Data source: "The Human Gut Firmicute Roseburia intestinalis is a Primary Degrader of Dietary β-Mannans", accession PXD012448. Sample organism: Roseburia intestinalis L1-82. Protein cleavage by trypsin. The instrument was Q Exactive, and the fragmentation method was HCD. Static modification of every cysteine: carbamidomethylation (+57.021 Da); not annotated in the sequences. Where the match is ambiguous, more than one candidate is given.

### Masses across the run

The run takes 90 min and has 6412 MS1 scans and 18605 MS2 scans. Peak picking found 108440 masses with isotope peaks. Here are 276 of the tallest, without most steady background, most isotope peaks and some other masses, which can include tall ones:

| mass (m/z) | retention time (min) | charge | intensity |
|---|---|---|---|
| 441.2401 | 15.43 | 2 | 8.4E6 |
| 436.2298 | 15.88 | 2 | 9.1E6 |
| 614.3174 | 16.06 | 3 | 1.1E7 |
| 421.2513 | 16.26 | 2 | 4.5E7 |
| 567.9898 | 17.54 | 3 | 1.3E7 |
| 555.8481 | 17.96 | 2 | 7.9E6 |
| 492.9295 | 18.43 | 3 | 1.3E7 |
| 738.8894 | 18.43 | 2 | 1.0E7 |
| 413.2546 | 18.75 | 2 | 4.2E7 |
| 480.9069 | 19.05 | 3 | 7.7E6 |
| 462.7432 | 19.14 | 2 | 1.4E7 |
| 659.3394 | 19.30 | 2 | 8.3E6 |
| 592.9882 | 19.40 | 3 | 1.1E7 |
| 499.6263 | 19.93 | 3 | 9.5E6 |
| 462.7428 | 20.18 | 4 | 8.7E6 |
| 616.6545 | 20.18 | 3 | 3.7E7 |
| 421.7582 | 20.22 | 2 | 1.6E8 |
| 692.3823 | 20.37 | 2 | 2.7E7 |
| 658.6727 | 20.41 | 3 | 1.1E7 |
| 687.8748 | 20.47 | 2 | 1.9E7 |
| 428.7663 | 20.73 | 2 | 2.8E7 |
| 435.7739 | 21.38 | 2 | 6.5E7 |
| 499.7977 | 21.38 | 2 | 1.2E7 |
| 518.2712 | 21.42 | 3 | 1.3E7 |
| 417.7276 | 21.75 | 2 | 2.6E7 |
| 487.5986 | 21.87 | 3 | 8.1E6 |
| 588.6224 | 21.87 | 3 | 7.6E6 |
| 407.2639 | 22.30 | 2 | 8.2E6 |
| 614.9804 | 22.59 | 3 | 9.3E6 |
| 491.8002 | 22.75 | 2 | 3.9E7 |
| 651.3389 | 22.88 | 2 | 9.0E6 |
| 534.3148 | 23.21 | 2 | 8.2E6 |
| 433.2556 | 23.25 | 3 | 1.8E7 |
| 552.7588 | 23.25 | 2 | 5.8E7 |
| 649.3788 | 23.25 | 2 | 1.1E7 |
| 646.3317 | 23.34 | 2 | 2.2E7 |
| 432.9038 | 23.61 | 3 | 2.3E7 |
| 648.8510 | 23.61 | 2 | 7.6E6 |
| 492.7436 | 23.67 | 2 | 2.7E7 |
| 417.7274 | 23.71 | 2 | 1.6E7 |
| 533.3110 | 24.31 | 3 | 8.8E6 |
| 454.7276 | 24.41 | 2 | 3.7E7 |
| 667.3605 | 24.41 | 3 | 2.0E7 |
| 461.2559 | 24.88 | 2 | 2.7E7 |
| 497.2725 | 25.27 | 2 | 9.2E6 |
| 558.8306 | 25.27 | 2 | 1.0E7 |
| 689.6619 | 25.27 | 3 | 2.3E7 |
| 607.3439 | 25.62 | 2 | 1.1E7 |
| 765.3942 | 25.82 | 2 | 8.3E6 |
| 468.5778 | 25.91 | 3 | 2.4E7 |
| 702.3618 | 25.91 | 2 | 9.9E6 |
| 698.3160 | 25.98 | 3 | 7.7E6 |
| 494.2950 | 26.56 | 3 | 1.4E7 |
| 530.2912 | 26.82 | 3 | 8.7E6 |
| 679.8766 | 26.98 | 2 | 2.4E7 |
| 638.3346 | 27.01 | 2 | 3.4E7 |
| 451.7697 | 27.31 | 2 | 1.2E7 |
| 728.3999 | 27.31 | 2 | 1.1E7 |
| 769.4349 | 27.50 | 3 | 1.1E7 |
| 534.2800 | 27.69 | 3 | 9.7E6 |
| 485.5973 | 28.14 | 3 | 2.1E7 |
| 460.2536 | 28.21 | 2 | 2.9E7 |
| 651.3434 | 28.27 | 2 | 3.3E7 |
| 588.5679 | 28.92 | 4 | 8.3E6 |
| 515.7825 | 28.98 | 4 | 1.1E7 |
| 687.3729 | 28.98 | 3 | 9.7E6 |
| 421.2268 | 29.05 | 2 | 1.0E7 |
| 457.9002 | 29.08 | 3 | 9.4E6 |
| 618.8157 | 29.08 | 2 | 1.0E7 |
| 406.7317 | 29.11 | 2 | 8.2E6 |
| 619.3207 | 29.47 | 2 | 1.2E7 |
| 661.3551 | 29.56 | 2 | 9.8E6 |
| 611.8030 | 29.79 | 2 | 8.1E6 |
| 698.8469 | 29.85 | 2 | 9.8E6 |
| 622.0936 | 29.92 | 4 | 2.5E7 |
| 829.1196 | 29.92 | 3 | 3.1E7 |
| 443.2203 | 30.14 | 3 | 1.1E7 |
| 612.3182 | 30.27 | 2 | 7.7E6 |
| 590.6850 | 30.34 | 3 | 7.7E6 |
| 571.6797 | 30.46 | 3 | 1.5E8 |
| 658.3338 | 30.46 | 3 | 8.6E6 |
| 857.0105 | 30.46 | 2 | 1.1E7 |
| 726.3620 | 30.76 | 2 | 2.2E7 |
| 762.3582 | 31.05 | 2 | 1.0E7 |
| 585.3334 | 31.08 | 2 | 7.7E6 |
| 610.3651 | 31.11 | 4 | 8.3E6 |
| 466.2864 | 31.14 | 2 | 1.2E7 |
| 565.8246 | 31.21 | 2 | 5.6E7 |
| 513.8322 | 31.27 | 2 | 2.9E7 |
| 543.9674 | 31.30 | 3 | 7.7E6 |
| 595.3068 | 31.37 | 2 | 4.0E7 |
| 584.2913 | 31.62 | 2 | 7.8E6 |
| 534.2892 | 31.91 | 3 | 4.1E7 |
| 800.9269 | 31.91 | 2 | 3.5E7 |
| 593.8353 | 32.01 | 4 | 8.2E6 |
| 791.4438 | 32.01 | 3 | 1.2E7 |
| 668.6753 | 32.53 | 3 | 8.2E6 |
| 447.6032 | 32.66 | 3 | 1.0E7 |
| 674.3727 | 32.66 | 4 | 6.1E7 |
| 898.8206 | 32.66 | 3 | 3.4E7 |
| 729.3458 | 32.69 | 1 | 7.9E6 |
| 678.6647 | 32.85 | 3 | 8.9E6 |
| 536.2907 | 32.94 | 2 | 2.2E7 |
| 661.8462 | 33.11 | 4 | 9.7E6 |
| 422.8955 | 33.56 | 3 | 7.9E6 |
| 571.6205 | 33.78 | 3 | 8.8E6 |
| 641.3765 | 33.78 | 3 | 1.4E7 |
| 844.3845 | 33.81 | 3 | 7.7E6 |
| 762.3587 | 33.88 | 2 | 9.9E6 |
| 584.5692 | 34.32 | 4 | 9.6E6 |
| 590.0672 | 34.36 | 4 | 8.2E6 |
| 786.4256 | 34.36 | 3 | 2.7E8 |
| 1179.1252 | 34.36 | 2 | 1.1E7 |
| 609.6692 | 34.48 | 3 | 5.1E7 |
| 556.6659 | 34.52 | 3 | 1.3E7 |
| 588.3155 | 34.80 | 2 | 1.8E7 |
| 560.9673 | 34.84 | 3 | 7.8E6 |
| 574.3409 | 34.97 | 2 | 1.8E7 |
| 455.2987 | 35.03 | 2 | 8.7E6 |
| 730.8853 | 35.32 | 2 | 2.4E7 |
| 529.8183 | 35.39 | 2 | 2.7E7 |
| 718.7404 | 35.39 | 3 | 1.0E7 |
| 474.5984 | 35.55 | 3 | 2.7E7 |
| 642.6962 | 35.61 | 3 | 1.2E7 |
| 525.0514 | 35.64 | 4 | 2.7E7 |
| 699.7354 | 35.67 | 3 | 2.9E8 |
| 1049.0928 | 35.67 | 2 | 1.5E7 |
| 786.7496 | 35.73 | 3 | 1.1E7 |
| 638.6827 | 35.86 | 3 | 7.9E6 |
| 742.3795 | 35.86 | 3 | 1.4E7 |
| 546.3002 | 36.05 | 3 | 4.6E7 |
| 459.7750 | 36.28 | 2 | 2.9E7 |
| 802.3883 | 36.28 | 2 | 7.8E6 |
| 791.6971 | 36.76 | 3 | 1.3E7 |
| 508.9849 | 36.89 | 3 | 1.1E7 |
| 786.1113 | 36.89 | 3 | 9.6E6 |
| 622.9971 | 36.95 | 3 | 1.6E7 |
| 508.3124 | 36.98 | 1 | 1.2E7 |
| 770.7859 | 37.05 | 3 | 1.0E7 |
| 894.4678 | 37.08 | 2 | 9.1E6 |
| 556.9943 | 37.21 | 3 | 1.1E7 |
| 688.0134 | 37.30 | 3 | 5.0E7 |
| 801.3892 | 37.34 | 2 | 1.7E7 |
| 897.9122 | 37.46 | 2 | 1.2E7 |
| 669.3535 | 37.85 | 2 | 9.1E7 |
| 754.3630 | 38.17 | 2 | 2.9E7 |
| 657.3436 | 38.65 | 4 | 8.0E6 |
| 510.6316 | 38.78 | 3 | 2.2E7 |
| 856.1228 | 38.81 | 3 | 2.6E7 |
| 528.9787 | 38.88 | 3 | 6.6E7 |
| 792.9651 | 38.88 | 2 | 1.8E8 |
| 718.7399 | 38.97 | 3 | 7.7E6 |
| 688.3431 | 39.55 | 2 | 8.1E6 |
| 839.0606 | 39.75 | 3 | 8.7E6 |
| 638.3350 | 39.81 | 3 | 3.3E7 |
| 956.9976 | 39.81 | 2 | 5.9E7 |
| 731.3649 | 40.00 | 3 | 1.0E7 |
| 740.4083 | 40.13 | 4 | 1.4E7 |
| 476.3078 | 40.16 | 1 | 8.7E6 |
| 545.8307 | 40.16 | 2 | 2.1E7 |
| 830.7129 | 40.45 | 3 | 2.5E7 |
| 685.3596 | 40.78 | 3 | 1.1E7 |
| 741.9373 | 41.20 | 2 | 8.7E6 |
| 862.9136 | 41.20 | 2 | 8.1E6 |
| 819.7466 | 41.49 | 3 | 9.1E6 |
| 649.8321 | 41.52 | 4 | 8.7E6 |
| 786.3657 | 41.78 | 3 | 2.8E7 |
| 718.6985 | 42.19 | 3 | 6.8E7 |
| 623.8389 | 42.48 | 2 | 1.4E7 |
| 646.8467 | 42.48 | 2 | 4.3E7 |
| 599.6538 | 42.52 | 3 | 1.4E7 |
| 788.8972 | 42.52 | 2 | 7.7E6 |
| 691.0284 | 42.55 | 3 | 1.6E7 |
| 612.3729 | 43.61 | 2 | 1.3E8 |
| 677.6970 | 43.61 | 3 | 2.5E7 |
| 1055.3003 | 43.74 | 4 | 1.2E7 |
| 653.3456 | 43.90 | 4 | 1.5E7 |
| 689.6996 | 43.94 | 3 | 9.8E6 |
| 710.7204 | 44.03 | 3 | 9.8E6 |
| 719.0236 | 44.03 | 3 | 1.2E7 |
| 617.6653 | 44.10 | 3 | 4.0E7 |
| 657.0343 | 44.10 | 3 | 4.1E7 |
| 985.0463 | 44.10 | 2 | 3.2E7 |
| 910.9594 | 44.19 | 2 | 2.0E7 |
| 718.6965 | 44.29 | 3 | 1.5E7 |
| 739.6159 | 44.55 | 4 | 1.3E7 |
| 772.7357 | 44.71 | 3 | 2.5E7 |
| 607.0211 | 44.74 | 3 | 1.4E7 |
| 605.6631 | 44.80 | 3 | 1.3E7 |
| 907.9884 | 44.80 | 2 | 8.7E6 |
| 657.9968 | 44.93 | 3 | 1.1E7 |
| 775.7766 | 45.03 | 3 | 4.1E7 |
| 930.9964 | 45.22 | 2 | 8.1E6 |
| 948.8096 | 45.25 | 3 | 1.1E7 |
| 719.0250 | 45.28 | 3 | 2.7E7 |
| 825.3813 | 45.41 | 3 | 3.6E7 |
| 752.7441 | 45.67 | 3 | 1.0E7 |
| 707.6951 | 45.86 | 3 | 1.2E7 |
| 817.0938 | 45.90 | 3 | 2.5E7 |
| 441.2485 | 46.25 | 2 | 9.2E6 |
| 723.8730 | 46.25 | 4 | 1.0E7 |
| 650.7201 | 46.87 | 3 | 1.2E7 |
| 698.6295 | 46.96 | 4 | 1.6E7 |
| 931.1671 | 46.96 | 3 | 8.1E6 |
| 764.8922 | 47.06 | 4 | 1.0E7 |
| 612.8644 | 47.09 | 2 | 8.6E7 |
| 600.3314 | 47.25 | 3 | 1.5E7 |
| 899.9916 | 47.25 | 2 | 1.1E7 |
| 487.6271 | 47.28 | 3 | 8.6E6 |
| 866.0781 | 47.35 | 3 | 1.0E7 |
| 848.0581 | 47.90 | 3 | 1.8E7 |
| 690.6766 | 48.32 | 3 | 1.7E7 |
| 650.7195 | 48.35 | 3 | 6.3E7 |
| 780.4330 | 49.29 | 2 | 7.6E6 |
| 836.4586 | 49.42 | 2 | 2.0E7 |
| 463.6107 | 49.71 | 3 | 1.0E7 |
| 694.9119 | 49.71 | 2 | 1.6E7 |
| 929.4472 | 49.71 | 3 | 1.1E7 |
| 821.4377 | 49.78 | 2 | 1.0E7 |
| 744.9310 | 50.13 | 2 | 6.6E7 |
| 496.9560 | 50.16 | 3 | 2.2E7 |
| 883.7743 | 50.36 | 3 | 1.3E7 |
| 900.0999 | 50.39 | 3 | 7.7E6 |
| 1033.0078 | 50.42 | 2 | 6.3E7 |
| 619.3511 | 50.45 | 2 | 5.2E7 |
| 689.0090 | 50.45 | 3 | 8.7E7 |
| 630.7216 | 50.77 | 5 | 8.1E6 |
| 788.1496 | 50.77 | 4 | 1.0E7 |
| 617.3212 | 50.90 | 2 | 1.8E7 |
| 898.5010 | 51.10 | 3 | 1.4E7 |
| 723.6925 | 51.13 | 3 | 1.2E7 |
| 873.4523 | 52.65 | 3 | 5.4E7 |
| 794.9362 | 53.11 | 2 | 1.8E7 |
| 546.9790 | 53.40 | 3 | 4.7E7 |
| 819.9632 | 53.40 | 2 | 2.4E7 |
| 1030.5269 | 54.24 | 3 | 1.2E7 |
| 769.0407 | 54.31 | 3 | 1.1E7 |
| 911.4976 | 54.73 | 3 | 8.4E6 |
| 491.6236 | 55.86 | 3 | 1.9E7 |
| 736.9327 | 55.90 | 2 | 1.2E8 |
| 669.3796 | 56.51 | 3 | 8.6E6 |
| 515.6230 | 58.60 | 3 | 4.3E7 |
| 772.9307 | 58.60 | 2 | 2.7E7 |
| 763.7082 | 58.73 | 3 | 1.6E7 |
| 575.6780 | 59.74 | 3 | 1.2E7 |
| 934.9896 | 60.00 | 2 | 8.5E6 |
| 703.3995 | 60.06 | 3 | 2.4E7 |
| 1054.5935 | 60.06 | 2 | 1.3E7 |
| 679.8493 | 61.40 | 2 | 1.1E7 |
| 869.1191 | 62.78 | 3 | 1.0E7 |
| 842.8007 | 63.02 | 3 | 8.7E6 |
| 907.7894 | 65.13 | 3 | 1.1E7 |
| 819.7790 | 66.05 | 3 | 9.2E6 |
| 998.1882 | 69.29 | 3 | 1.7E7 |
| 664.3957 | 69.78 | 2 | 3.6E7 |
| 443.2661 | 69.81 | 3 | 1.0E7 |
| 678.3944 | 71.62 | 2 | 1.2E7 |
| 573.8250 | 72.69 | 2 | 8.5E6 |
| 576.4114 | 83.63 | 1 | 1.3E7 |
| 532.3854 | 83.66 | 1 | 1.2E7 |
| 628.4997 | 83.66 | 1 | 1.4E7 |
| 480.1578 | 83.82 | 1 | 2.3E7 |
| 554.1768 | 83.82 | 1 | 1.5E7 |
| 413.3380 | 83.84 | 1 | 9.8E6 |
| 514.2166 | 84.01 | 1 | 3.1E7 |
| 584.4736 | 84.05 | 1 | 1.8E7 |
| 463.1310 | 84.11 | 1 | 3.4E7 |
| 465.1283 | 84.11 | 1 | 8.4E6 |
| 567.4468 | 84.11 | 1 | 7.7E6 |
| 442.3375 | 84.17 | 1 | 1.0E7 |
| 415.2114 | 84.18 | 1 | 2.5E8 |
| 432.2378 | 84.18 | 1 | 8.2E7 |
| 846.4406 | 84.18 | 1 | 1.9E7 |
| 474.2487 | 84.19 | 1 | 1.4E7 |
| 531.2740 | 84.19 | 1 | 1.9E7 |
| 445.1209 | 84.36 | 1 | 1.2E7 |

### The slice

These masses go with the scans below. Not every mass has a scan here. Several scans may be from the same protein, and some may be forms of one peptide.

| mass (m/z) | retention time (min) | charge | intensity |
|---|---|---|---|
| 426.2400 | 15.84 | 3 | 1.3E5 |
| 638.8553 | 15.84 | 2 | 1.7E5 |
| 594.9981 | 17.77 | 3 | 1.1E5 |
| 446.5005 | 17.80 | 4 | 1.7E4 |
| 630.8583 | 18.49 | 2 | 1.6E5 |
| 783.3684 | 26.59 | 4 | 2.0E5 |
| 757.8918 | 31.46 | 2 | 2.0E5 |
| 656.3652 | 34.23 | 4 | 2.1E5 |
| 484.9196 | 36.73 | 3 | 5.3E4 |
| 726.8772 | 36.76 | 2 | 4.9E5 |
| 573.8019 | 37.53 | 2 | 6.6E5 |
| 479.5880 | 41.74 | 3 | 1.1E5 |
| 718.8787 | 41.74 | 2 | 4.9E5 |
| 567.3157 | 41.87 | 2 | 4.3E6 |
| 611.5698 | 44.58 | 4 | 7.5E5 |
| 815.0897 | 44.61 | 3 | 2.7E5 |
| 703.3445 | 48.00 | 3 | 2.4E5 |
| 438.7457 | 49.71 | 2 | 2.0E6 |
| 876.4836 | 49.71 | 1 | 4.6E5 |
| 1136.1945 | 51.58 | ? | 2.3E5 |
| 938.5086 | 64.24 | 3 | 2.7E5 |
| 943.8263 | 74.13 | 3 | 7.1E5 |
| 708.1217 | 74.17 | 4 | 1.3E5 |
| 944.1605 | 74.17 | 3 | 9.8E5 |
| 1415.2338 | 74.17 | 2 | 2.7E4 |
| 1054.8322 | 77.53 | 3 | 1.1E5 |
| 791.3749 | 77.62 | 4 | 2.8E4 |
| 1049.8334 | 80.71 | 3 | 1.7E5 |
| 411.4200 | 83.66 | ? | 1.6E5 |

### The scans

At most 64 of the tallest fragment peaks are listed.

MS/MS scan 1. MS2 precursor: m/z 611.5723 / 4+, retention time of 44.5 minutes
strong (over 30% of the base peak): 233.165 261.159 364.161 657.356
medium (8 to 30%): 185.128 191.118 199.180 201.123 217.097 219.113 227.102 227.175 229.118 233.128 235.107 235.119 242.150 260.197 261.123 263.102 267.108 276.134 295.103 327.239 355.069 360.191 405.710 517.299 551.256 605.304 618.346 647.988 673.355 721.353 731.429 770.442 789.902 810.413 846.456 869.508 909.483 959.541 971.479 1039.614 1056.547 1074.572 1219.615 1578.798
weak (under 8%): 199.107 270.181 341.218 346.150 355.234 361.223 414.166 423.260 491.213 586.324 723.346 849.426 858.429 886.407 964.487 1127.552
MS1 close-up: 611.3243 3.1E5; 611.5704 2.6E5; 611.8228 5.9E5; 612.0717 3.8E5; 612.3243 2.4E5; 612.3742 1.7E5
Rank 1: LFAGLPEHPYVYFVHSYYLK (99%)
What each peak is: a2 233.165, y2 260.197, b2 261.159, internal-FAG 276.134, internal-PEH-H2O 346.150, internal-PYV 360.191, internal-PEH 364.161, y6++ 405.710, internal-SYY 414.166, y3 423.260, y4 586.324, y15+++ 647.988, y5 673.355, internal-PEHPYV 723.346, y12++ 789.902, y6 810.413, y13-H2O++ 849.426, y13++ 858.429, y7 909.483, y15++ 971.479, y8 1056.547, y9 1219.615, y12 1578.798
Likely also present: AIGLVIPELNGK (2+), giving b2 185.128, b3 242.150, b4 355.234, y6 657.356, y7 770.442, y8 869.508, y10 1039.614

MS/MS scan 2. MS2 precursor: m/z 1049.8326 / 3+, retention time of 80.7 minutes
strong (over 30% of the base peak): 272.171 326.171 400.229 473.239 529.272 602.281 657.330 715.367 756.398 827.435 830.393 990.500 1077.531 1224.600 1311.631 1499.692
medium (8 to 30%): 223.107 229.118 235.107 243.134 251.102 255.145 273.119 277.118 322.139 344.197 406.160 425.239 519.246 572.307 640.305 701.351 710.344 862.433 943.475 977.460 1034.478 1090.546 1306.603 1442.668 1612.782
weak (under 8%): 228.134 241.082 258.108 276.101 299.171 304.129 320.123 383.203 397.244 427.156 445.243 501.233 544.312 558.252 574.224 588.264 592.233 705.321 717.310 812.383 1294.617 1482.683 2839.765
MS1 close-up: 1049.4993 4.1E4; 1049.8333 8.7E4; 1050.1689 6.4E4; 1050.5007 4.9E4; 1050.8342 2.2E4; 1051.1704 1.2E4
Rank 1: DLPVFEELFGDGSQLGMSFSYAVQEQPR isolated at M+1 (95%)
What each peak is: internal-SY-CO 223.107, internal-VQ 228.134, b2 229.118, internal-SF 235.107, internal-EL 243.134, internal-SY 251.102, y2-NH3 255.145, internal-QE 258.108, y2 272.171, internal-GSQ 273.119, internal-GMS 276.101, internal-FE 277.118, internal-QLG 299.171, internal-SFS-H2O 304.129, internal-FGD 320.123, internal-SFS 322.139, b3 326.171, internal-PVF 344.197, y3-NH3 383.203, a4 397.244, y3 400.229, internal-FEE 406.160, b4 425.239, internal-PVFE 473.239, internal-FEEL 519.246, y4 529.272, a5 544.312, b5 572.307, internal-PVFEE 602.281, y5-NH3 640.305, y5 657.330, b6 701.351, internal-PVFEEL 715.367, y6 756.398, b7-H2O 812.383, y7 827.435, b7 830.393, b8 943.475, y8 990.500, y9 1077.531, b9 1090.546, y10 1224.600, y11 1311.631, y12 1442.668, y13 1499.692, y14 1612.782

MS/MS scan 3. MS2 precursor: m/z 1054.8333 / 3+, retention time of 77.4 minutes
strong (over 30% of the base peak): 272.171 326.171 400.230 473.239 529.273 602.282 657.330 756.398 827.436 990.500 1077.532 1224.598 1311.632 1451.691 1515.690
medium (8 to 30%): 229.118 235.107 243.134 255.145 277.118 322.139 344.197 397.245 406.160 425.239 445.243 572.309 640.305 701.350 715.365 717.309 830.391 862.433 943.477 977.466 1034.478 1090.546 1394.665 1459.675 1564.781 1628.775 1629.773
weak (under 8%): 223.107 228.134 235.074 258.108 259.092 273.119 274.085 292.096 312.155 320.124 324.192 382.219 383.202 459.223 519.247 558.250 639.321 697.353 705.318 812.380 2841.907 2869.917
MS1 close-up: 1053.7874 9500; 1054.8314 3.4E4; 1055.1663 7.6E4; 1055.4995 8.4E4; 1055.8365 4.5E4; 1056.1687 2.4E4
Rank 1: DLPVFEELFGDGSQLGM[Oxidation]SFSYAVQEQPR (99%)
What each peak is: internal-VQ 228.134, b2 229.118, internal-M[Oxidation]S 235.074, internal-SF 235.107, internal-EL 243.134, y2-NH3 255.145, internal-QE 258.108, internal-EE 259.092, y2 272.171, internal-GSQ 273.119, internal-GM[Oxidation]S-H2O 274.085, internal-FE 277.118, internal-GM[Oxidation]S 292.096, internal-FGD 320.124, internal-SFS 322.139, b3 326.171, internal-PVF 344.197, y3-H2O 382.219, y3-NH3 383.202, a4 397.245, y3 400.230, internal-FEE 406.160, b4 425.239, internal-PVFE 473.239, internal-FEEL 519.247, y4 529.273, b5 572.309, internal-PVFEE 602.282, y5-H2O 639.321, y5-NH3 640.305, y5 657.330, b6 701.350, internal-PVFEEL 715.365, y6 756.398, b7-H2O 812.380, y7 827.436, b7 830.391, b8 943.477, y8 990.500, y9 1077.532, b9 1090.546, y10 1224.598, y11 1311.632, y12-CH4SO 1394.665, y13-CH4SO 1451.691, y13 1515.690, y14-CH4SO 1564.781, y14 1628.775, b15-H2O 1629.773

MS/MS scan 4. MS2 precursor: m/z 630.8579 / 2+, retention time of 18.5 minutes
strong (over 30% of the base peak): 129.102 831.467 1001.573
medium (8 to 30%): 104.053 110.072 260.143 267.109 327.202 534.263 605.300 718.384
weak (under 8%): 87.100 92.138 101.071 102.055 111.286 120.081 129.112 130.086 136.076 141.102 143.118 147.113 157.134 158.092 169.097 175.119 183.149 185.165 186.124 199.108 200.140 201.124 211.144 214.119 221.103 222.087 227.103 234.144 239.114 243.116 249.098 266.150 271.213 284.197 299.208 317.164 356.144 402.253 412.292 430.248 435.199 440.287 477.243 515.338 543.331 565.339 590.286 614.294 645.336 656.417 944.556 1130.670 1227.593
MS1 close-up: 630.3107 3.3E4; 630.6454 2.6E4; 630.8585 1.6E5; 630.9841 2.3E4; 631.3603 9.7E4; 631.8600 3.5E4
Rank 1: MKGIILAGGSGTR (99%)
What each peak is: imm M 104.053, imm R 129.112, y1-NH3 158.092, y1 175.119, internal-KG 186.124, b2-NH3 243.116, b2 260.143, internal-GII 284.197, internal-KGI 299.208, b3 317.164, a4 402.253, internal-KGII 412.292, b4 430.248, y5 477.243, a5 515.338, y6 534.263, b5 543.331, y12++ 565.339, y7 605.300, b6 656.417, y8 718.384, y9 831.467, y10 944.556, y11 1001.573

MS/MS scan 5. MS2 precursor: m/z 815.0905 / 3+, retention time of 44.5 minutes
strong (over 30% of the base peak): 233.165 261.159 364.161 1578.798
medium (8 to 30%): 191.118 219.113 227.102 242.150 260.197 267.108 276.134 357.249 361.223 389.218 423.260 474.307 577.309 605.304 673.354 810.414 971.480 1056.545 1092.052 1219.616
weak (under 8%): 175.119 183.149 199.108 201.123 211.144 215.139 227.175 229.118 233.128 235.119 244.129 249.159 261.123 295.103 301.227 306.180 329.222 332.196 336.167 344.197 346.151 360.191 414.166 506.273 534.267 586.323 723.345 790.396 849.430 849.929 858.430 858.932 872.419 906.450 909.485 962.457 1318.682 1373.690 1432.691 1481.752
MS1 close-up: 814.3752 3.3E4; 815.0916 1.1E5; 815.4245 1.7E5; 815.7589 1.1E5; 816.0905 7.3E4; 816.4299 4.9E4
Same neutral mass as scan 1, in a different charge state and at about the same time. Recurring here: that scan's y5, y6, y7, y8, y9, y12, y13++ and y15++.
Rank 1: LFAGLPEHPYVYFVHSYYLK (99%)
What each peak is: internal-LP-CO 183.149, internal-FA-CO 191.118, internal-PE-CO 199.108, internal-LP 211.144, internal-FA 219.113, internal-PE 227.102, internal-PY-CO 233.128, a2 233.165, internal-HP 235.119, internal-AGL 242.150, y2 260.197, internal-PY 261.123, b2 261.159, internal-EH 267.108, internal-FAG 276.134, b3 332.196, internal-PEH-H2O 346.151, internal-PYV 360.191, a4 361.223, internal-PEH 364.161, b4 389.218, internal-SYY 414.166, y3 423.260, y4 586.323, y5 673.354, internal-PEHPYV 723.345, y6 810.414, y13-H2O++ 849.430, y13-H2O++ iso1 849.929, y13++ 858.430, y13++ iso1 858.932, y7 909.485, y15++ 971.480, y8 1056.545, y18++ 1092.052, y9 1219.616, y10 1318.682, y11 1481.752, y12 1578.798

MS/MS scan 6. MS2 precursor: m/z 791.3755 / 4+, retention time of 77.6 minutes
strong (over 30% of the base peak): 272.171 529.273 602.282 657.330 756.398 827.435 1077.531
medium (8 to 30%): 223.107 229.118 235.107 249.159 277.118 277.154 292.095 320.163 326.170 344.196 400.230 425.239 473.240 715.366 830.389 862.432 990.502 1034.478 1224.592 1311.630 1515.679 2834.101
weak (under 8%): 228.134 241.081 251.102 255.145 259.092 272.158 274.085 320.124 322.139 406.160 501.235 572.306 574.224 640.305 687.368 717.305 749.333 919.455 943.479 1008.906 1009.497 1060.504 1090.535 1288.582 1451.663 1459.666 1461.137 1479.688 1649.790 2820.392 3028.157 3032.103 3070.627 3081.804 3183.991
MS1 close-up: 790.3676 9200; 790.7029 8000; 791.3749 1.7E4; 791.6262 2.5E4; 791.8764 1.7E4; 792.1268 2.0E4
The same neutral mass as scan 3, at another charge and at about the same time. Recurring here: scan 3's y5, y6, y7, y8, y9, y10, y11 and y13.
Rank 1: DLPVFEELFGDGSQLGM[Oxidation]SFSYAVQEQPR (99%)
What each peak is: internal-SY-CO 223.107, internal-VQ 228.134, b2 229.118, internal-SF 235.107, internal-EE-H2O 241.081, internal-SY 251.102, y2-NH3 255.145, internal-EE 259.092, y2 272.171, internal-GM[Oxidation]S-H2O 274.085, internal-FE 277.118, internal-GM[Oxidation]S 292.095, internal-FGD 320.124, y5-H2O++ 320.163, internal-SFS 322.139, b3 326.170, internal-PVF 344.196, y3 400.230, internal-FEE 406.160, b4 425.239, internal-PVFE 473.240, y4 529.273, b5 572.306, internal-PVFEE 602.282, y5-NH3 640.305, y5 657.330, internal-PVFEEL 715.366, y6 756.398, y7 827.435, b7 830.389, b8 943.479, y8 990.502, y9-NH3 1060.504, y9 1077.531, b9 1090.535, y10 1224.592, y11 1311.630, y13 1515.679

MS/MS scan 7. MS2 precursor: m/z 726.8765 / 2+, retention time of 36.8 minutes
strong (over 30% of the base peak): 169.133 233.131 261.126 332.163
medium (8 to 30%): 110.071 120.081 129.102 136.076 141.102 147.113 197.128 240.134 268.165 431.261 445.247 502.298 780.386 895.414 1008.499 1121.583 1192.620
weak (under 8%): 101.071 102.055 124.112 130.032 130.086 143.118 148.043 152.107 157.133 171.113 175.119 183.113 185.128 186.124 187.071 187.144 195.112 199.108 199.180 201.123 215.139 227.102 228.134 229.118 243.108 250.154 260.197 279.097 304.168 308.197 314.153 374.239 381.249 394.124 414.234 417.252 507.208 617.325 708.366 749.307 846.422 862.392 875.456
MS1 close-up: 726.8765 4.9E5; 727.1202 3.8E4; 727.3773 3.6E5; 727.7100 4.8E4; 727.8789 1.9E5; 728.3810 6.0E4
Rank 1: M[Oxidation]IAIIDYDAGNLK (99%)
What each peak is: y1-H2O 129.102, y1-NH3 130.086, imm Y 136.076, y1 147.113, internal-IA-CO 157.133, internal-IA 185.128, internal-DA 187.071, b2-CH4SO 197.128, internal-ID-CO 201.123, internal-NL 228.134, internal-ID 229.118, a2 233.131, internal-AGN 243.108, y2 260.197, b2 261.126, b3-CH4SO 268.165, internal-DY 279.097, a3 304.168, b3-H2O 314.153, b3 332.163, y3 374.239, b4-CH4SO 381.249, internal-DYD 394.124, y4-NH3 414.234, a4 417.252, y4 431.261, b4 445.247, y5 502.298, internal-IDYD 507.208, y6 617.325, y7 780.386, y8 895.414, y9 1008.499, y10 1121.583, y11 1192.620

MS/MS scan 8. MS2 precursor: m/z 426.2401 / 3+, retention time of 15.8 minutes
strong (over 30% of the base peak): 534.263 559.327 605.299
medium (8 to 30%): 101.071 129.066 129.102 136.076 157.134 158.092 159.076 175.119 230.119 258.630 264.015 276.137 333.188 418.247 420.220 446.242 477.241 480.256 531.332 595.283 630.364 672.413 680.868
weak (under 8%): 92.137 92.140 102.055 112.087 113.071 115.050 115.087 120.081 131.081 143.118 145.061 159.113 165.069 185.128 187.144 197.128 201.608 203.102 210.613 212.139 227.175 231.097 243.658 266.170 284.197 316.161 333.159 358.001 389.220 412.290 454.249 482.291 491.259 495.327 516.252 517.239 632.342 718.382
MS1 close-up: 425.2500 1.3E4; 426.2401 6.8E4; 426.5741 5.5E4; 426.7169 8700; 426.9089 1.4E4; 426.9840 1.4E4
Relative to scan 4, the neutral mass is about 16.00 Da heavier. The peaks in common include scan 4's y1, y5, y6, y7 and y8. Moved by the same mass: scan 4's b2 to 276.137, b3 to 333.159, b4 to 446.242, b5 to 559.327, b6 to 672.413.
Rank 1: M[Oxidation]KGIILAGGSGTR (99%)
What each peak is: internal-AG-CO 101.071, imm R-NH3 112.087, internal-GG 115.050, internal-AG 129.066, internal-GT-CO 131.081, internal-GS 145.061, internal-LA-CO 157.134, y1-NH3 158.092, internal-GT 159.076, y1 175.119, internal-LA 185.128, y4-H2O++ 201.608, y4++ 210.613, b2-CH4SO 212.139, internal-II 227.175, y5-H2O++ 230.119, y6-H2O++ 258.630, b2 276.137, internal-GII 284.197, y3-NH3 316.161, b3 333.159, y3 333.188, internal-KGII 412.290, a4 418.247, y4 420.220, b4 446.242, y5 477.241, b5-CH4SO 495.327, y6-H2O 516.252, y6-NH3 517.239, a5 531.332, y6 534.263, b5 559.327, y7 605.299, b6 672.413, y8 718.382

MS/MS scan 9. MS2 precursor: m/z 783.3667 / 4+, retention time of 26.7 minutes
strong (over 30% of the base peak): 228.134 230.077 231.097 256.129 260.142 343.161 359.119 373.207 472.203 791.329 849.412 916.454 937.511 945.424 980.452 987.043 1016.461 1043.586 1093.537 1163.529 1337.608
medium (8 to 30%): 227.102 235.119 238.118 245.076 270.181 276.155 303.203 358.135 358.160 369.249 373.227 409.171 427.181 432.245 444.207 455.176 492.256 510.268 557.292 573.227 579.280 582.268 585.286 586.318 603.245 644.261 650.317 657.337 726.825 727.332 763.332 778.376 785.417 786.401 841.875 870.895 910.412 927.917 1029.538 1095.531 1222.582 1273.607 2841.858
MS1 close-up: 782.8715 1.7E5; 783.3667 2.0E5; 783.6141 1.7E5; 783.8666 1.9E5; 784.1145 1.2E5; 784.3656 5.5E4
Rank 1: ATTEYGTHIHASVEQDNIFACQFHPEK (90%)
What each peak is: b3-H2O 256.129, y2 276.155, internal-DNI 343.161, internal-QDN 358.135, y3 373.207, internal-SVEQ 444.207, internal-VEQD 472.203, y4-H2O 492.256, y4 510.268, internal-CQFH 573.227, y9++ 582.268, y5 657.337, b16++ 870.895, b17++ 927.917, y7 945.424, y8 1016.461, y9 1163.529

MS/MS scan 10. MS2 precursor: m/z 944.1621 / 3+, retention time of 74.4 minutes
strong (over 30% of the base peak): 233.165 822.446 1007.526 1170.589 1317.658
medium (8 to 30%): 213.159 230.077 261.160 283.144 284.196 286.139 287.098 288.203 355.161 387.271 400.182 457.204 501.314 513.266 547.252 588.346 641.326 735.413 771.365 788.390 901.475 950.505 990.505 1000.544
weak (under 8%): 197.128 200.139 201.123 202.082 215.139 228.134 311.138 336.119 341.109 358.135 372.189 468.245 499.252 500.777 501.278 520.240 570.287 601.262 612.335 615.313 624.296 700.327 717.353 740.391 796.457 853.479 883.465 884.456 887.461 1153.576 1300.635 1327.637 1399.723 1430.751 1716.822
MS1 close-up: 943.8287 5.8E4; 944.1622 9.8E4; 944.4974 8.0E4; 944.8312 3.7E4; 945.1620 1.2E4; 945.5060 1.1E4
Rank 1: FIGNDAVALVLGDNIFYGQSFSNVLR isolated at M+1 (99%)
What each peak is: internal-NI-CO 200.139, internal-SN 202.082, internal-LV 213.159, internal-NI 228.134, internal-ND 230.077, a2 233.165, b2 261.160, internal-FY-CO 283.144, internal-VAL 284.196, internal-DAV 286.139, internal-GND 287.098, y2 288.203, internal-FY 311.138, internal-GNDA 358.135, y3 387.271, internal-IGND 400.182, y4 501.314, b5 547.252, y5 588.346, b6-NH3 601.262, b7-NH3 700.327, b7 717.353, y6 735.413, b8-NH3 771.365, b8 788.390, y7 822.446, b9-H2O 883.465, b9-NH3 884.456, b9 901.475, y8 950.505, y9-NH3 990.505, b10 1000.544, y9 1007.526, y10 1170.589, y11-NH3 1300.635, y11 1317.658, b14 1399.723, y12 1430.751, y15 1716.822

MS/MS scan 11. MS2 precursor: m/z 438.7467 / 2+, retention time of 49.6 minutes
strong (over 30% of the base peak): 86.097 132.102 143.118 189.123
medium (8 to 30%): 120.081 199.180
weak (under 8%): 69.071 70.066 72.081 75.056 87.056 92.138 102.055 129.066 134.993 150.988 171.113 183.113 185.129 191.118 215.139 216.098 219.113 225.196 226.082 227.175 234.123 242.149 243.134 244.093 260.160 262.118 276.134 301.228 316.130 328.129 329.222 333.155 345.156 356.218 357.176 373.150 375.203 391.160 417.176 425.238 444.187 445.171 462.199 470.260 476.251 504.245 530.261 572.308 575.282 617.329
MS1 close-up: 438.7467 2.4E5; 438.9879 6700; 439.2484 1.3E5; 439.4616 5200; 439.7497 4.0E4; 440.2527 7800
Rank 1: ILENFAGI (99%)
What each peak is: imm L/I 86.097, imm N 87.056, imm E 102.055, imm F 120.081, internal-AG 129.066, y1 132.102, y2-H2O 171.113, y2 189.123, internal-FA-CO 191.118, a2 199.180, internal-LE-CO 215.139, internal-EN-CO 216.098, internal-FA 219.113, internal-EN-H2O 226.082, b2 227.175, internal-NF-CO 234.123, y3-H2O 242.149, internal-LE 243.134, internal-EN 244.093, y3 260.160, internal-NF 262.118, internal-FAG 276.134, internal-NFA 333.155, b3 356.218, internal-LEN 357.176, internal-ENF-H2O 373.150, internal-ENF 391.160, internal-ENFA 462.199, b4 470.260, y5-NH3 504.245, b5 617.329

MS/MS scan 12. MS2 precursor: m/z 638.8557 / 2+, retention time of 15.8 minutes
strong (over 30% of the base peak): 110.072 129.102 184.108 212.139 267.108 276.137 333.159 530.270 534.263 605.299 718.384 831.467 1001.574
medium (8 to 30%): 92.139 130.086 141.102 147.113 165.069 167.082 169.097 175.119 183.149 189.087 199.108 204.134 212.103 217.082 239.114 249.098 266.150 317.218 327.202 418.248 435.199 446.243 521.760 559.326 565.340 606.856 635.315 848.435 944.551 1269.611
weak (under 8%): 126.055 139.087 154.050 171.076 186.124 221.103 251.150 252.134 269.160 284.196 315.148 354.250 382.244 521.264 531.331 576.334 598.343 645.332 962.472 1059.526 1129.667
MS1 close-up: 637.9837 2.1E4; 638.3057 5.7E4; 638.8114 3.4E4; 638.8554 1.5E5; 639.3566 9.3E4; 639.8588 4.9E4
The same neutral mass as scan 8, in a different charge state and at about the same time. Recurring here: that scan's b2, b3, b4, b5, y1, y6, y7 and y8.
Rank 1: M[Oxidation]KGIILAGGSGTR (99%)
What each peak is: y1 175.119, internal-KG 186.124, b2-CH4SO 212.139, b3-CH4SO 269.160, b2 276.137, internal-GII 284.196, b3-H2O 315.148, b3 333.159, b4-CH4SO 382.244, a4 418.248, b4 446.243, a5 531.331, y6 534.263, b5 559.326, y12++ 565.340, y7 605.299, parent-CH4SO++ 606.856, y8 718.384, y9 831.467, y10 944.551, y11 1001.574, y12 1129.667
Likely also present: SEPNTDSEVLGK (2+), giving y1 147.113, y2 204.134, b2 217.082, y3 317.218, y8 848.435, y9 962.472, y10 1059.526

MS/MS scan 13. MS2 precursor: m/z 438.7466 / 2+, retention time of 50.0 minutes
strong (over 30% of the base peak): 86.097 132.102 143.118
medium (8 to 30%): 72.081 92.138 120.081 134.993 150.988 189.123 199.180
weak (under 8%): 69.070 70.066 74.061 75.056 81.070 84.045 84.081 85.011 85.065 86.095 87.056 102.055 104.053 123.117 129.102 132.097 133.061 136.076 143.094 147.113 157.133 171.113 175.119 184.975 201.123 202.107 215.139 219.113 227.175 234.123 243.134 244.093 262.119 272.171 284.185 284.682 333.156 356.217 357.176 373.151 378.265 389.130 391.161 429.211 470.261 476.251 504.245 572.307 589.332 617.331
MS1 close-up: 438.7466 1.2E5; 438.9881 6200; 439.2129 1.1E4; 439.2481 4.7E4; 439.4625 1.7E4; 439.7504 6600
Same precursor as scan 11 and at about the same time. The peaks in common include scan 11's b2, b3, b4, b5, y1 and y2.
Rank 1: ILENFAGI (99%)
What each peak is: imm E-H2O 84.045, imm L/I 86.097, imm N 87.056, imm E 102.055, imm F 120.081, y1 132.102, y2-H2O 171.113, y2 189.123, a2 199.180, internal-LE-CO 215.139, internal-FA 219.113, b2 227.175, internal-NF-CO 234.123, internal-LE 243.134, internal-EN 244.093, internal-NF 262.119, internal-NFA 333.156, b3 356.217, internal-LEN 357.176, internal-ENF-H2O 373.151, internal-ENF 391.161, b4 470.261, y5-NH3 504.245, a5 589.332, b5 617.331

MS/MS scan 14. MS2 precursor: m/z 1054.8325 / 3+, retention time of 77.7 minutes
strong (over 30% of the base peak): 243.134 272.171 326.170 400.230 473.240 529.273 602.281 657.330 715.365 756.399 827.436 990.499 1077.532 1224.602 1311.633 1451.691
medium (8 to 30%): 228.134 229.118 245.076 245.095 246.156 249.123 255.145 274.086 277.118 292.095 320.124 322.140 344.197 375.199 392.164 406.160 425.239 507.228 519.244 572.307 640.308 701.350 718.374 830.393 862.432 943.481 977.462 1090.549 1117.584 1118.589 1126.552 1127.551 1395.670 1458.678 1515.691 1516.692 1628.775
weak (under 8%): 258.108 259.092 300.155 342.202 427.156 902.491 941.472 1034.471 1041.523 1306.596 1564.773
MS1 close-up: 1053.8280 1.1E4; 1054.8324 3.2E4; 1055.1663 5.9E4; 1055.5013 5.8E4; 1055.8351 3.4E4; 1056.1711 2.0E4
The same precursor as scan 3 and at about the same time. Shared peaks include scan 3's y6, y7, y8, y9, y10, y11, y13 and y14.
Rank 1: DLPVFEELFGDGSQLGM[Oxidation]SFSYAVQEQPR (99%)
What each peak is: internal-VQ 228.134, b2 229.118, internal-EL 243.134, internal-FE-CO 249.123, y2-NH3 255.145, internal-QE 258.108, internal-EE 259.092, y2 272.171, internal-GM[Oxidation]S-H2O 274.086, internal-FE 277.118, internal-GM[Oxidation]S 292.095, internal-FGD 320.124, internal-SFS 322.140, b3 326.170, internal-PVF 344.197, y3 400.230, internal-FEE 406.160, b4 425.239, internal-PVFE 473.240, internal-FEEL 519.244, y4 529.273, b5 572.307, internal-PVFEE 602.281, y5-NH3 640.308, y5 657.330, b6 701.350, internal-PVFEEL 715.365, y6 756.399, y7 827.436, b7 830.393, b8 943.481, y8 990.499, y9 1077.532, b9 1090.549, y10 1224.602, y11 1311.633, y13-CH4SO 1451.691, y12 1458.678, y13 1515.691, b14-H2O 1516.692, y14-CH4SO 1564.773, y14 1628.775

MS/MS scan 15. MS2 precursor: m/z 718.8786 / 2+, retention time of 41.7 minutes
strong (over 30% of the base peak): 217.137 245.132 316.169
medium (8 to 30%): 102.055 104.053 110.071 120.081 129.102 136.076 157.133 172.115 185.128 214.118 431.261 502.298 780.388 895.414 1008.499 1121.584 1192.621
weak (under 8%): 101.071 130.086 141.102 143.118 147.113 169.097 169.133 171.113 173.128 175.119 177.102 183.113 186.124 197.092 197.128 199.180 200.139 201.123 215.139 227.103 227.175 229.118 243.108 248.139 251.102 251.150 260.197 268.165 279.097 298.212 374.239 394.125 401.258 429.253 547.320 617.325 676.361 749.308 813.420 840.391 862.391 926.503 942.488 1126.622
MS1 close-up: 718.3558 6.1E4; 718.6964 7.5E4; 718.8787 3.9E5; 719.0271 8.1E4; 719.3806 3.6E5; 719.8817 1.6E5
Relative to scan 7, the neutral mass is about 16.00 Da lighter. Shared peaks include that scan's y4, y5, y6, y7, y8, y9, y10 and y11. Moved by the same mass: scan 7's b2 to 245.132, b3 to 316.169, b4 to 429.253.
Rank 1: MIAIIDYDAGNLK (99%)
What each peak is: imm M 104.053, y1-H2O 129.102, y1-NH3 130.086, imm Y 136.076, y1 147.113, internal-IA-CO 157.133, internal-IA 185.128, internal-II-CO 199.180, internal-ID-CO 201.123, a2 217.137, internal-II 227.175, internal-ID 229.118, internal-AGN 243.108, b2 245.132, internal-DY-CO 251.102, y2 260.197, internal-DY 279.097, internal-IAI 298.212, b3 316.169, y3 374.239, internal-DYD 394.125, a4 401.258, b4 429.253, y4 431.261, y5 502.298, y6 617.325, y7 780.388, y8 895.414, y9 1008.499, y10 1121.584, y11 1192.621

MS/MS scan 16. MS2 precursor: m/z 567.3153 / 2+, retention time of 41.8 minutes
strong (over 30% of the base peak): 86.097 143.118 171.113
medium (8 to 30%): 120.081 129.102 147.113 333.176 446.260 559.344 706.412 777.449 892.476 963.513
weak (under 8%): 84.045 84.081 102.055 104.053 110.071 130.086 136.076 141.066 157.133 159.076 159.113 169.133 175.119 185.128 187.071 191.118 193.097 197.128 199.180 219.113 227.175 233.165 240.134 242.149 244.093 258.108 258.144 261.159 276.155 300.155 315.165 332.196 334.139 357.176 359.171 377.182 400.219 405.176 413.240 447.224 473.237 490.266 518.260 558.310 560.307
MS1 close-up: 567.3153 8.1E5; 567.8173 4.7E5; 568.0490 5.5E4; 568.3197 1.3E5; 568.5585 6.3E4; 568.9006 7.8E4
Rank 1: GLADAFIIGEK (99%)
What each peak is: imm E-H2O 84.045, imm K-NH3 84.081, imm L/I 86.097, imm E 102.055, imm F 120.081, y1-H2O 129.102, y1-NH3 130.086, a2 143.118, y1 147.113, internal-LA-CO 157.133, internal-AD-CO 159.076, b2 171.113, internal-LA 185.128, internal-AD 187.071, internal-AF-CO 191.118, internal-II-CO 199.180, internal-AF 219.113, internal-II 227.175, internal-FI-CO 233.165, b3 242.149, internal-ADA 258.108, y2-H2O 258.144, internal-FI 261.159, y2 276.155, internal-LAD 300.155, y3-H2O 315.165, internal-AFI 332.196, y3 333.176, internal-DAF 334.139, b4 357.176, internal-ADAF 405.176, internal-IIGE 413.240, y4 446.260, internal-DAFI 447.224, parent-H2O++ 558.310, y5 559.344, y6 706.412, y7 777.449, y8 892.476, y9 963.513

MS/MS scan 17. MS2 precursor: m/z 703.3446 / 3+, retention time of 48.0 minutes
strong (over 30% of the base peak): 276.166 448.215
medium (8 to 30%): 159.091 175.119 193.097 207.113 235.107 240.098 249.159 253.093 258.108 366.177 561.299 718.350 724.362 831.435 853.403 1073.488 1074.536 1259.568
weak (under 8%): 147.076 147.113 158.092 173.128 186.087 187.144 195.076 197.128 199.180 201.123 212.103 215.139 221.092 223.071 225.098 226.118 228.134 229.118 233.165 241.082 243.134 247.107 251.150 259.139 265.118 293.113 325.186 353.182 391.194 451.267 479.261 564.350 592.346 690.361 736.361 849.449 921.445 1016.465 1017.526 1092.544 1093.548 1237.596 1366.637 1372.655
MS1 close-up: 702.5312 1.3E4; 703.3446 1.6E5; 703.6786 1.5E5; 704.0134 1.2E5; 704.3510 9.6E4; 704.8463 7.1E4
Rank 1: EQLLDHIWGYEYIGDTR (99%)
What each peak is: y1-NH3 158.092, imm W 159.091, y1 175.119, internal-GY-CO 193.097, internal-LD-CO 201.123, internal-GY 221.092, internal-DH-CO 225.098, internal-LD 229.118, b2-H2O 240.098, b2-NH3 241.082, internal-HI 251.150, internal-DH 253.093, b2 258.108, y2-NH3 259.139, internal-YE-CO 265.118, y2 276.166, internal-YE 293.113, b3-H2O 353.182, internal-LDH 366.177, y3 391.194, y4 448.215, internal-LLDH 479.261, y5 561.299, b6-H2O 718.350, y6 724.362, b6 736.361, b7-H2O 831.435, b7 849.449, y7 853.403, y8 1016.465, y9 1073.488, b9-H2O 1074.536, b9 1092.544, b9 iso1 1093.548, b10-H2O 1237.596, y10 1259.568, b11-H2O 1366.637, y11 1372.655

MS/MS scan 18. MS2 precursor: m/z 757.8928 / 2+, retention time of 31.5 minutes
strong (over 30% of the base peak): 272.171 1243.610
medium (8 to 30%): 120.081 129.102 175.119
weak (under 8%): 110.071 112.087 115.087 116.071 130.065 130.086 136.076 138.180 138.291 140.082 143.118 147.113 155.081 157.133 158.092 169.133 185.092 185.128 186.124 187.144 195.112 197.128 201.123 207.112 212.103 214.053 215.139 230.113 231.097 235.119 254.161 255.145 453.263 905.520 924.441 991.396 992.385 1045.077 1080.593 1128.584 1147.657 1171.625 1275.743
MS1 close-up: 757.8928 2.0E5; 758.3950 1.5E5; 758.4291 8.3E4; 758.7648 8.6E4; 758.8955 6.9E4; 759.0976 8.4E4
Rank 1: GATIFGYYVRDPR (70%)
What each peak is: imm R-NH3 112.087, imm F 120.081, imm Y 136.076, y1-NH3 158.092, y1 175.119, internal-TI-CO 187.144, internal-TI-H2O 197.128, b3-H2O 212.103, internal-TI 215.139, b3 230.113, y2-H2O 254.161, y2-NH3 255.145, y2 272.171, b10 1128.584, b11 1243.610

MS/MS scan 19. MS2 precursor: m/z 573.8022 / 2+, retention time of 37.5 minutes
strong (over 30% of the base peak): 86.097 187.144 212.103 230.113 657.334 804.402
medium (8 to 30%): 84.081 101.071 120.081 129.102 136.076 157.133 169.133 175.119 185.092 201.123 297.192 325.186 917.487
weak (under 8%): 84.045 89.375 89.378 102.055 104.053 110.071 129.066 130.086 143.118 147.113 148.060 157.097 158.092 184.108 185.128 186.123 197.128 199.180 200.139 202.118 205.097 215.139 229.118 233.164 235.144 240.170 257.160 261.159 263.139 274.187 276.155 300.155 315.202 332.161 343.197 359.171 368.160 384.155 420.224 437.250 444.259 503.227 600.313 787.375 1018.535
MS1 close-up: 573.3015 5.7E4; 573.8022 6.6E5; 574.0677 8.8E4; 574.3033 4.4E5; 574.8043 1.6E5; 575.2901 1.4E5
Rank 1: GATIFGYYVR (99%)
What each peak is: imm L/I 86.097, a2 101.071, imm F 120.081, b2 129.066, imm Y 136.076, y1-NH3 158.092, y1 175.119, internal-TI-CO 187.144, internal-TI-H2O 197.128, a3 202.118, internal-FG 205.097, b3-H2O 212.103, internal-TI 215.139, b3 230.113, internal-IF-CO 233.164, internal-YV-CO 235.144, y2-NH3 257.160, internal-IF 261.159, internal-YV 263.139, y2 274.187, a4 315.202, b4-H2O 325.186, b4 343.197, internal-FGY 368.160, internal-GYY 384.155, y3-NH3 420.224, y3 437.250, y4 600.313, y5 657.334, y6-NH3 787.375, y6 804.402, y7 917.487, y8 1018.535

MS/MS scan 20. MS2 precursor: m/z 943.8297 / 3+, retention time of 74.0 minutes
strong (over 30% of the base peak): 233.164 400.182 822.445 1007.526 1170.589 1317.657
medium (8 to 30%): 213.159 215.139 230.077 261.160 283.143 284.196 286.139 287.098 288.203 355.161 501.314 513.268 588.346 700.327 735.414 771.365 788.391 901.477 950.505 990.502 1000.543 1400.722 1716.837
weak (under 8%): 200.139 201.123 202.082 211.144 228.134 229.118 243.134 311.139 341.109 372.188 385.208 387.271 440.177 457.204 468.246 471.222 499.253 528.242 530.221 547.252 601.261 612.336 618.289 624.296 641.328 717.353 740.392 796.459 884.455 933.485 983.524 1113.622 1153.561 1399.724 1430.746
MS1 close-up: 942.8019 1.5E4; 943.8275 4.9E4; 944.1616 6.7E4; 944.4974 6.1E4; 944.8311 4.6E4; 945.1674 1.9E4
Rank 1: FIGNDAVALVLGDNIFYGQSFSNVLR (99%)
What each peak is: internal-NI-CO 200.139, internal-SN 202.082, internal-LV 213.159, internal-NI 228.134, internal-ND 230.077, a2 233.164, b2 261.160, internal-FY-CO 283.143, internal-VAL 284.196, internal-DAV 286.139, internal-GND 287.098, y2 288.203, internal-FY 311.139, internal-VLGD 385.208, y3 387.271, internal-IGND 400.182, y4 501.314, b5-NH3 530.221, b5 547.252, y5 588.346, b6-NH3 601.261, b6 618.289, b7-NH3 700.327, b7 717.353, y6 735.414, b8-NH3 771.365, b8 788.391, y7 822.445, b9-NH3 884.455, b9 901.477, y8-NH3 933.485, y8 950.505, b10-NH3 983.524, y9-NH3 990.502, b10 1000.543, y9 1007.526, b11 1113.622, y10-NH3 1153.561, y10 1170.589, y11 1317.657, b14 1399.724, b14 iso1 1400.722, y12 1430.746, y15 1716.837

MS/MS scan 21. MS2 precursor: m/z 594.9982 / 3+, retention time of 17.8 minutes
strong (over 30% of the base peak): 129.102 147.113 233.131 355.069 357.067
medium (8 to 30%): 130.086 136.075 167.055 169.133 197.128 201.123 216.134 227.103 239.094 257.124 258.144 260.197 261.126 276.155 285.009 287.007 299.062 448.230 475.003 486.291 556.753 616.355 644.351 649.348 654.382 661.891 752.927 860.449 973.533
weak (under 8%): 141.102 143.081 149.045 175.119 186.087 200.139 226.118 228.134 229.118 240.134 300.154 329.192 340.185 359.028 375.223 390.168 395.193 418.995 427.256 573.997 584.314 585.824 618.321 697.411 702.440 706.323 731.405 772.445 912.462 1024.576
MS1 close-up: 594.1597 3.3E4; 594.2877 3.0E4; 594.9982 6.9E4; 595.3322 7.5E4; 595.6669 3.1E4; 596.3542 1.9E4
Rank 1: RYQPVKVEEPAPELK (99%)
What each peak is: y1-H2O 129.102, y1-NH3 130.086, imm Y 136.075, y1 147.113, y2 260.197, internal-PEL 340.185, internal-EPAP 395.193, b7-H2O++ 427.256, b3 448.230, y4 486.291, a5 616.355, b5 644.351, b11++ 649.348, y6 654.382, b6 772.445, y8 912.462
Likely also present: M[Oxidation]LEAGIKGQHTIIVEK (3+), giving b2 261.126, y2 276.155, y3 375.223, b3 390.168, y6 702.440, y9 1024.576

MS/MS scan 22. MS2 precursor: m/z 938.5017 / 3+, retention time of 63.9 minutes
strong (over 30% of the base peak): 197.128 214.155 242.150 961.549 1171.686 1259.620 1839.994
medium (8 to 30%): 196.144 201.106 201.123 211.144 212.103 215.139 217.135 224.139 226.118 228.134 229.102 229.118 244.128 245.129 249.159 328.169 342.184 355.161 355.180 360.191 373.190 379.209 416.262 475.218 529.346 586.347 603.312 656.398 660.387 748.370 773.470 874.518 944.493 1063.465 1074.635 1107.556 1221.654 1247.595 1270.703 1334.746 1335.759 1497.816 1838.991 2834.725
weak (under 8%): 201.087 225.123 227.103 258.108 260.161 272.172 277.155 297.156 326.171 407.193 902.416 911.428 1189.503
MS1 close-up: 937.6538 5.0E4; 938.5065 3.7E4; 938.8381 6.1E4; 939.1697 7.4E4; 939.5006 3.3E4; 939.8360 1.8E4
Rank 1: QIMPVYDKPMIYYPLSTLMLAGIR (99%)
What each peak is: internal-PV 197.128, internal-MP-CO 201.106, internal-LS 201.123, internal-PL 211.144, a2 214.155, internal-TL 215.139, b2-H2O 224.139, b2-NH3 225.123, internal-MP 229.102, b2 242.150, internal-DK 244.128, internal-IY-CO 249.159, internal-IY 277.155, internal-MPV 328.169, internal-IMP 342.184, b3-H2O 355.180, internal-PVY 360.191, b3 373.190, internal-YDK 407.193, y4 416.262, internal-PVYD 475.218, y5 529.346, y11++ 586.347, internal-PVYDK 603.312, y6 660.387, y7 773.470, y8 874.518, y9 961.549, y10 1074.635, y11 1171.686, y12 1334.746, y12 iso1 1335.759, y13 1497.816, y16 1838.991, y16 iso1 1839.994

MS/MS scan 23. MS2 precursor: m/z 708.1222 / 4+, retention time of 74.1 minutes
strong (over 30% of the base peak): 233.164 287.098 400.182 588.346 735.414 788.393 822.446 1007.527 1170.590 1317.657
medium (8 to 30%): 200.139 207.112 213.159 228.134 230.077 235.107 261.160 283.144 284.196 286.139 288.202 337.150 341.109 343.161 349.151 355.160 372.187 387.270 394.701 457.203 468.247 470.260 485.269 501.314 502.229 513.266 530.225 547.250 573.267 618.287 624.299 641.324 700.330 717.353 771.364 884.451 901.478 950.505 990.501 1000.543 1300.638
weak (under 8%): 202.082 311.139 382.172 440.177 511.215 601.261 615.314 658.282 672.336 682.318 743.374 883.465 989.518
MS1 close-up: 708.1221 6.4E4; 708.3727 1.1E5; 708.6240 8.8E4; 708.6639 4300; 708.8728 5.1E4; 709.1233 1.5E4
Same neutral mass as scan 20, at another charge and at about the same time. The peaks in common include scan 20's y4, y5, y6, y7, y8, y9, y10 and y11.
Rank 1: FIGNDAVALVLGDNIFYGQSFSNVLR (99%)
What each peak is: internal-NI-CO 200.139, internal-SN 202.082, internal-SF-CO 207.112, internal-LV 213.159, internal-NI 228.134, internal-ND 230.077, a2 233.164, internal-SF 235.107, b2 261.160, internal-FY-CO 283.144, internal-VAL 284.196, internal-DAV 286.139, internal-GND 287.098, y2 288.202, internal-FY 311.139, internal-DNI 343.161, internal-YGQ 349.151, y3 387.270, internal-IGND 400.182, y4 501.314, b5-NH3 530.225, b5 547.250, y5 588.346, b6-NH3 601.261, b6 618.287, b7-NH3 700.330, b7 717.353, y6 735.414, b8-NH3 771.364, b8 788.393, y7 822.446, b9-H2O 883.465, b9-NH3 884.451, b9 901.478, y8 950.505, y9-H2O 989.518, y9-NH3 990.501, b10 1000.543, y9 1007.527, y10 1170.590, y11-NH3 1300.638, y11 1317.657

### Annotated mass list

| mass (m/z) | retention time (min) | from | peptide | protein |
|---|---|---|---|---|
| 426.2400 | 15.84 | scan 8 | M[Oxidation]KGIILAGGSGTR | rfbA |
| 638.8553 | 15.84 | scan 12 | M[Oxidation]KGIILAGGSGTR | rfbA |
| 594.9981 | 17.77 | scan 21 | RYQPVKVEEPAPELK | Stage 0 sporulation protein A homolog (C7GG58) |
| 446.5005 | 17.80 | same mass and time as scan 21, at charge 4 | RYQPVKVEEPAPELK | Stage 0 sporulation protein A homolog (C7GG58) |
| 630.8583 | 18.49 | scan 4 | MKGIILAGGSGTR | rfbA |
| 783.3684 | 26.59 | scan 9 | ATTEYGTHIHASVEQDNIFACQFHPEK | hisH |
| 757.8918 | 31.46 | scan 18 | GATIFGYYVRDPR (uncertain) | rfbA, if the peptide is right |
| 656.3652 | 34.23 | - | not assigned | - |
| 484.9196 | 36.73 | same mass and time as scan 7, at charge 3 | M[Oxidation]IAIIDYDAGNLK | hisH |
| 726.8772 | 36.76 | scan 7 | M[Oxidation]IAIIDYDAGNLK | hisH |
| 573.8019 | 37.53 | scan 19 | GATIFGYYVR | rfbA |
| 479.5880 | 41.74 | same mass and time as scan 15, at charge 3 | MIAIIDYDAGNLK | hisH |
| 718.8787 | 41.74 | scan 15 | MIAIIDYDAGNLK | hisH |
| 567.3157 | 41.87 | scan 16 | GLADAFIIGEK | rfbA |
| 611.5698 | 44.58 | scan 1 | LFAGLPEHPYVYFVHSYYLK | hisH |
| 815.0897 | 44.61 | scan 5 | LFAGLPEHPYVYFVHSYYLK | hisH |
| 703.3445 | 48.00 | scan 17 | EQLLDHIWGYEYIGDTR | Stage 0 sporulation protein A homolog (C7GG58) |
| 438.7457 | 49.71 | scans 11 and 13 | ILENFAGI | hisH |
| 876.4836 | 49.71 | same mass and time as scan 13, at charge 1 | ILENFAGI | hisH |
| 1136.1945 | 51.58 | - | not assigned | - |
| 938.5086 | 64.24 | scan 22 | QIMPVYDKPMIYYPLSTLMLAGIR | rfbA |
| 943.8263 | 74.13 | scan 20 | FIGNDAVALVLGDNIFYGQSFSNVLR | rfbA |
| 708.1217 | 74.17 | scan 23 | FIGNDAVALVLGDNIFYGQSFSNVLR | rfbA |
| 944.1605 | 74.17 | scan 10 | FIGNDAVALVLGDNIFYGQSFSNVLR isolated at M+1 | rfbA |
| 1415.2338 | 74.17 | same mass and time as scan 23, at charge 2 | FIGNDAVALVLGDNIFYGQSFSNVLR | rfbA |
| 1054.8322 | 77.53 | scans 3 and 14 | DLPVFEELFGDGSQLGM[Oxidation]SFSYAVQEQPR | rfbA |
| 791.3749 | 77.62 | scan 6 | DLPVFEELFGDGSQLGM[Oxidation]SFSYAVQEQPR | rfbA |
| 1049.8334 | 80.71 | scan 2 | DLPVFEELFGDGSQLGMSFSYAVQEQPR isolated at M+1 | rfbA |
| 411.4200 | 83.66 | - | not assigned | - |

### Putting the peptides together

- Scans 1, 5, 7, 9, 11, 13 and 15: 4 peptides of Imidazole glycerol phosphate synthase subunit HisH (hisH, C7G6V7). These scans cover residues 1-13, 132-151, 160-186 and 194-201 of its 201 residues.
- Scans 2, 3, 4, 6, 8, 10, 12, 14, 16, 19, 20, 22 and 23: 6 peptides of Glucose-1-phosphate thymidylyltransferase (rfbA, C7G9J9). These scans cover residues 1-13, 24-47, 57-121 and 132-141 of its 292 residues. Scan 18 may belong here too.
- Scans 17 and 21: 2 peptides of Stage 0 sporulation protein A homolog (srrA_8, C7GG58). These scans cover residues 121-135 and 182-198 of its 234 residues.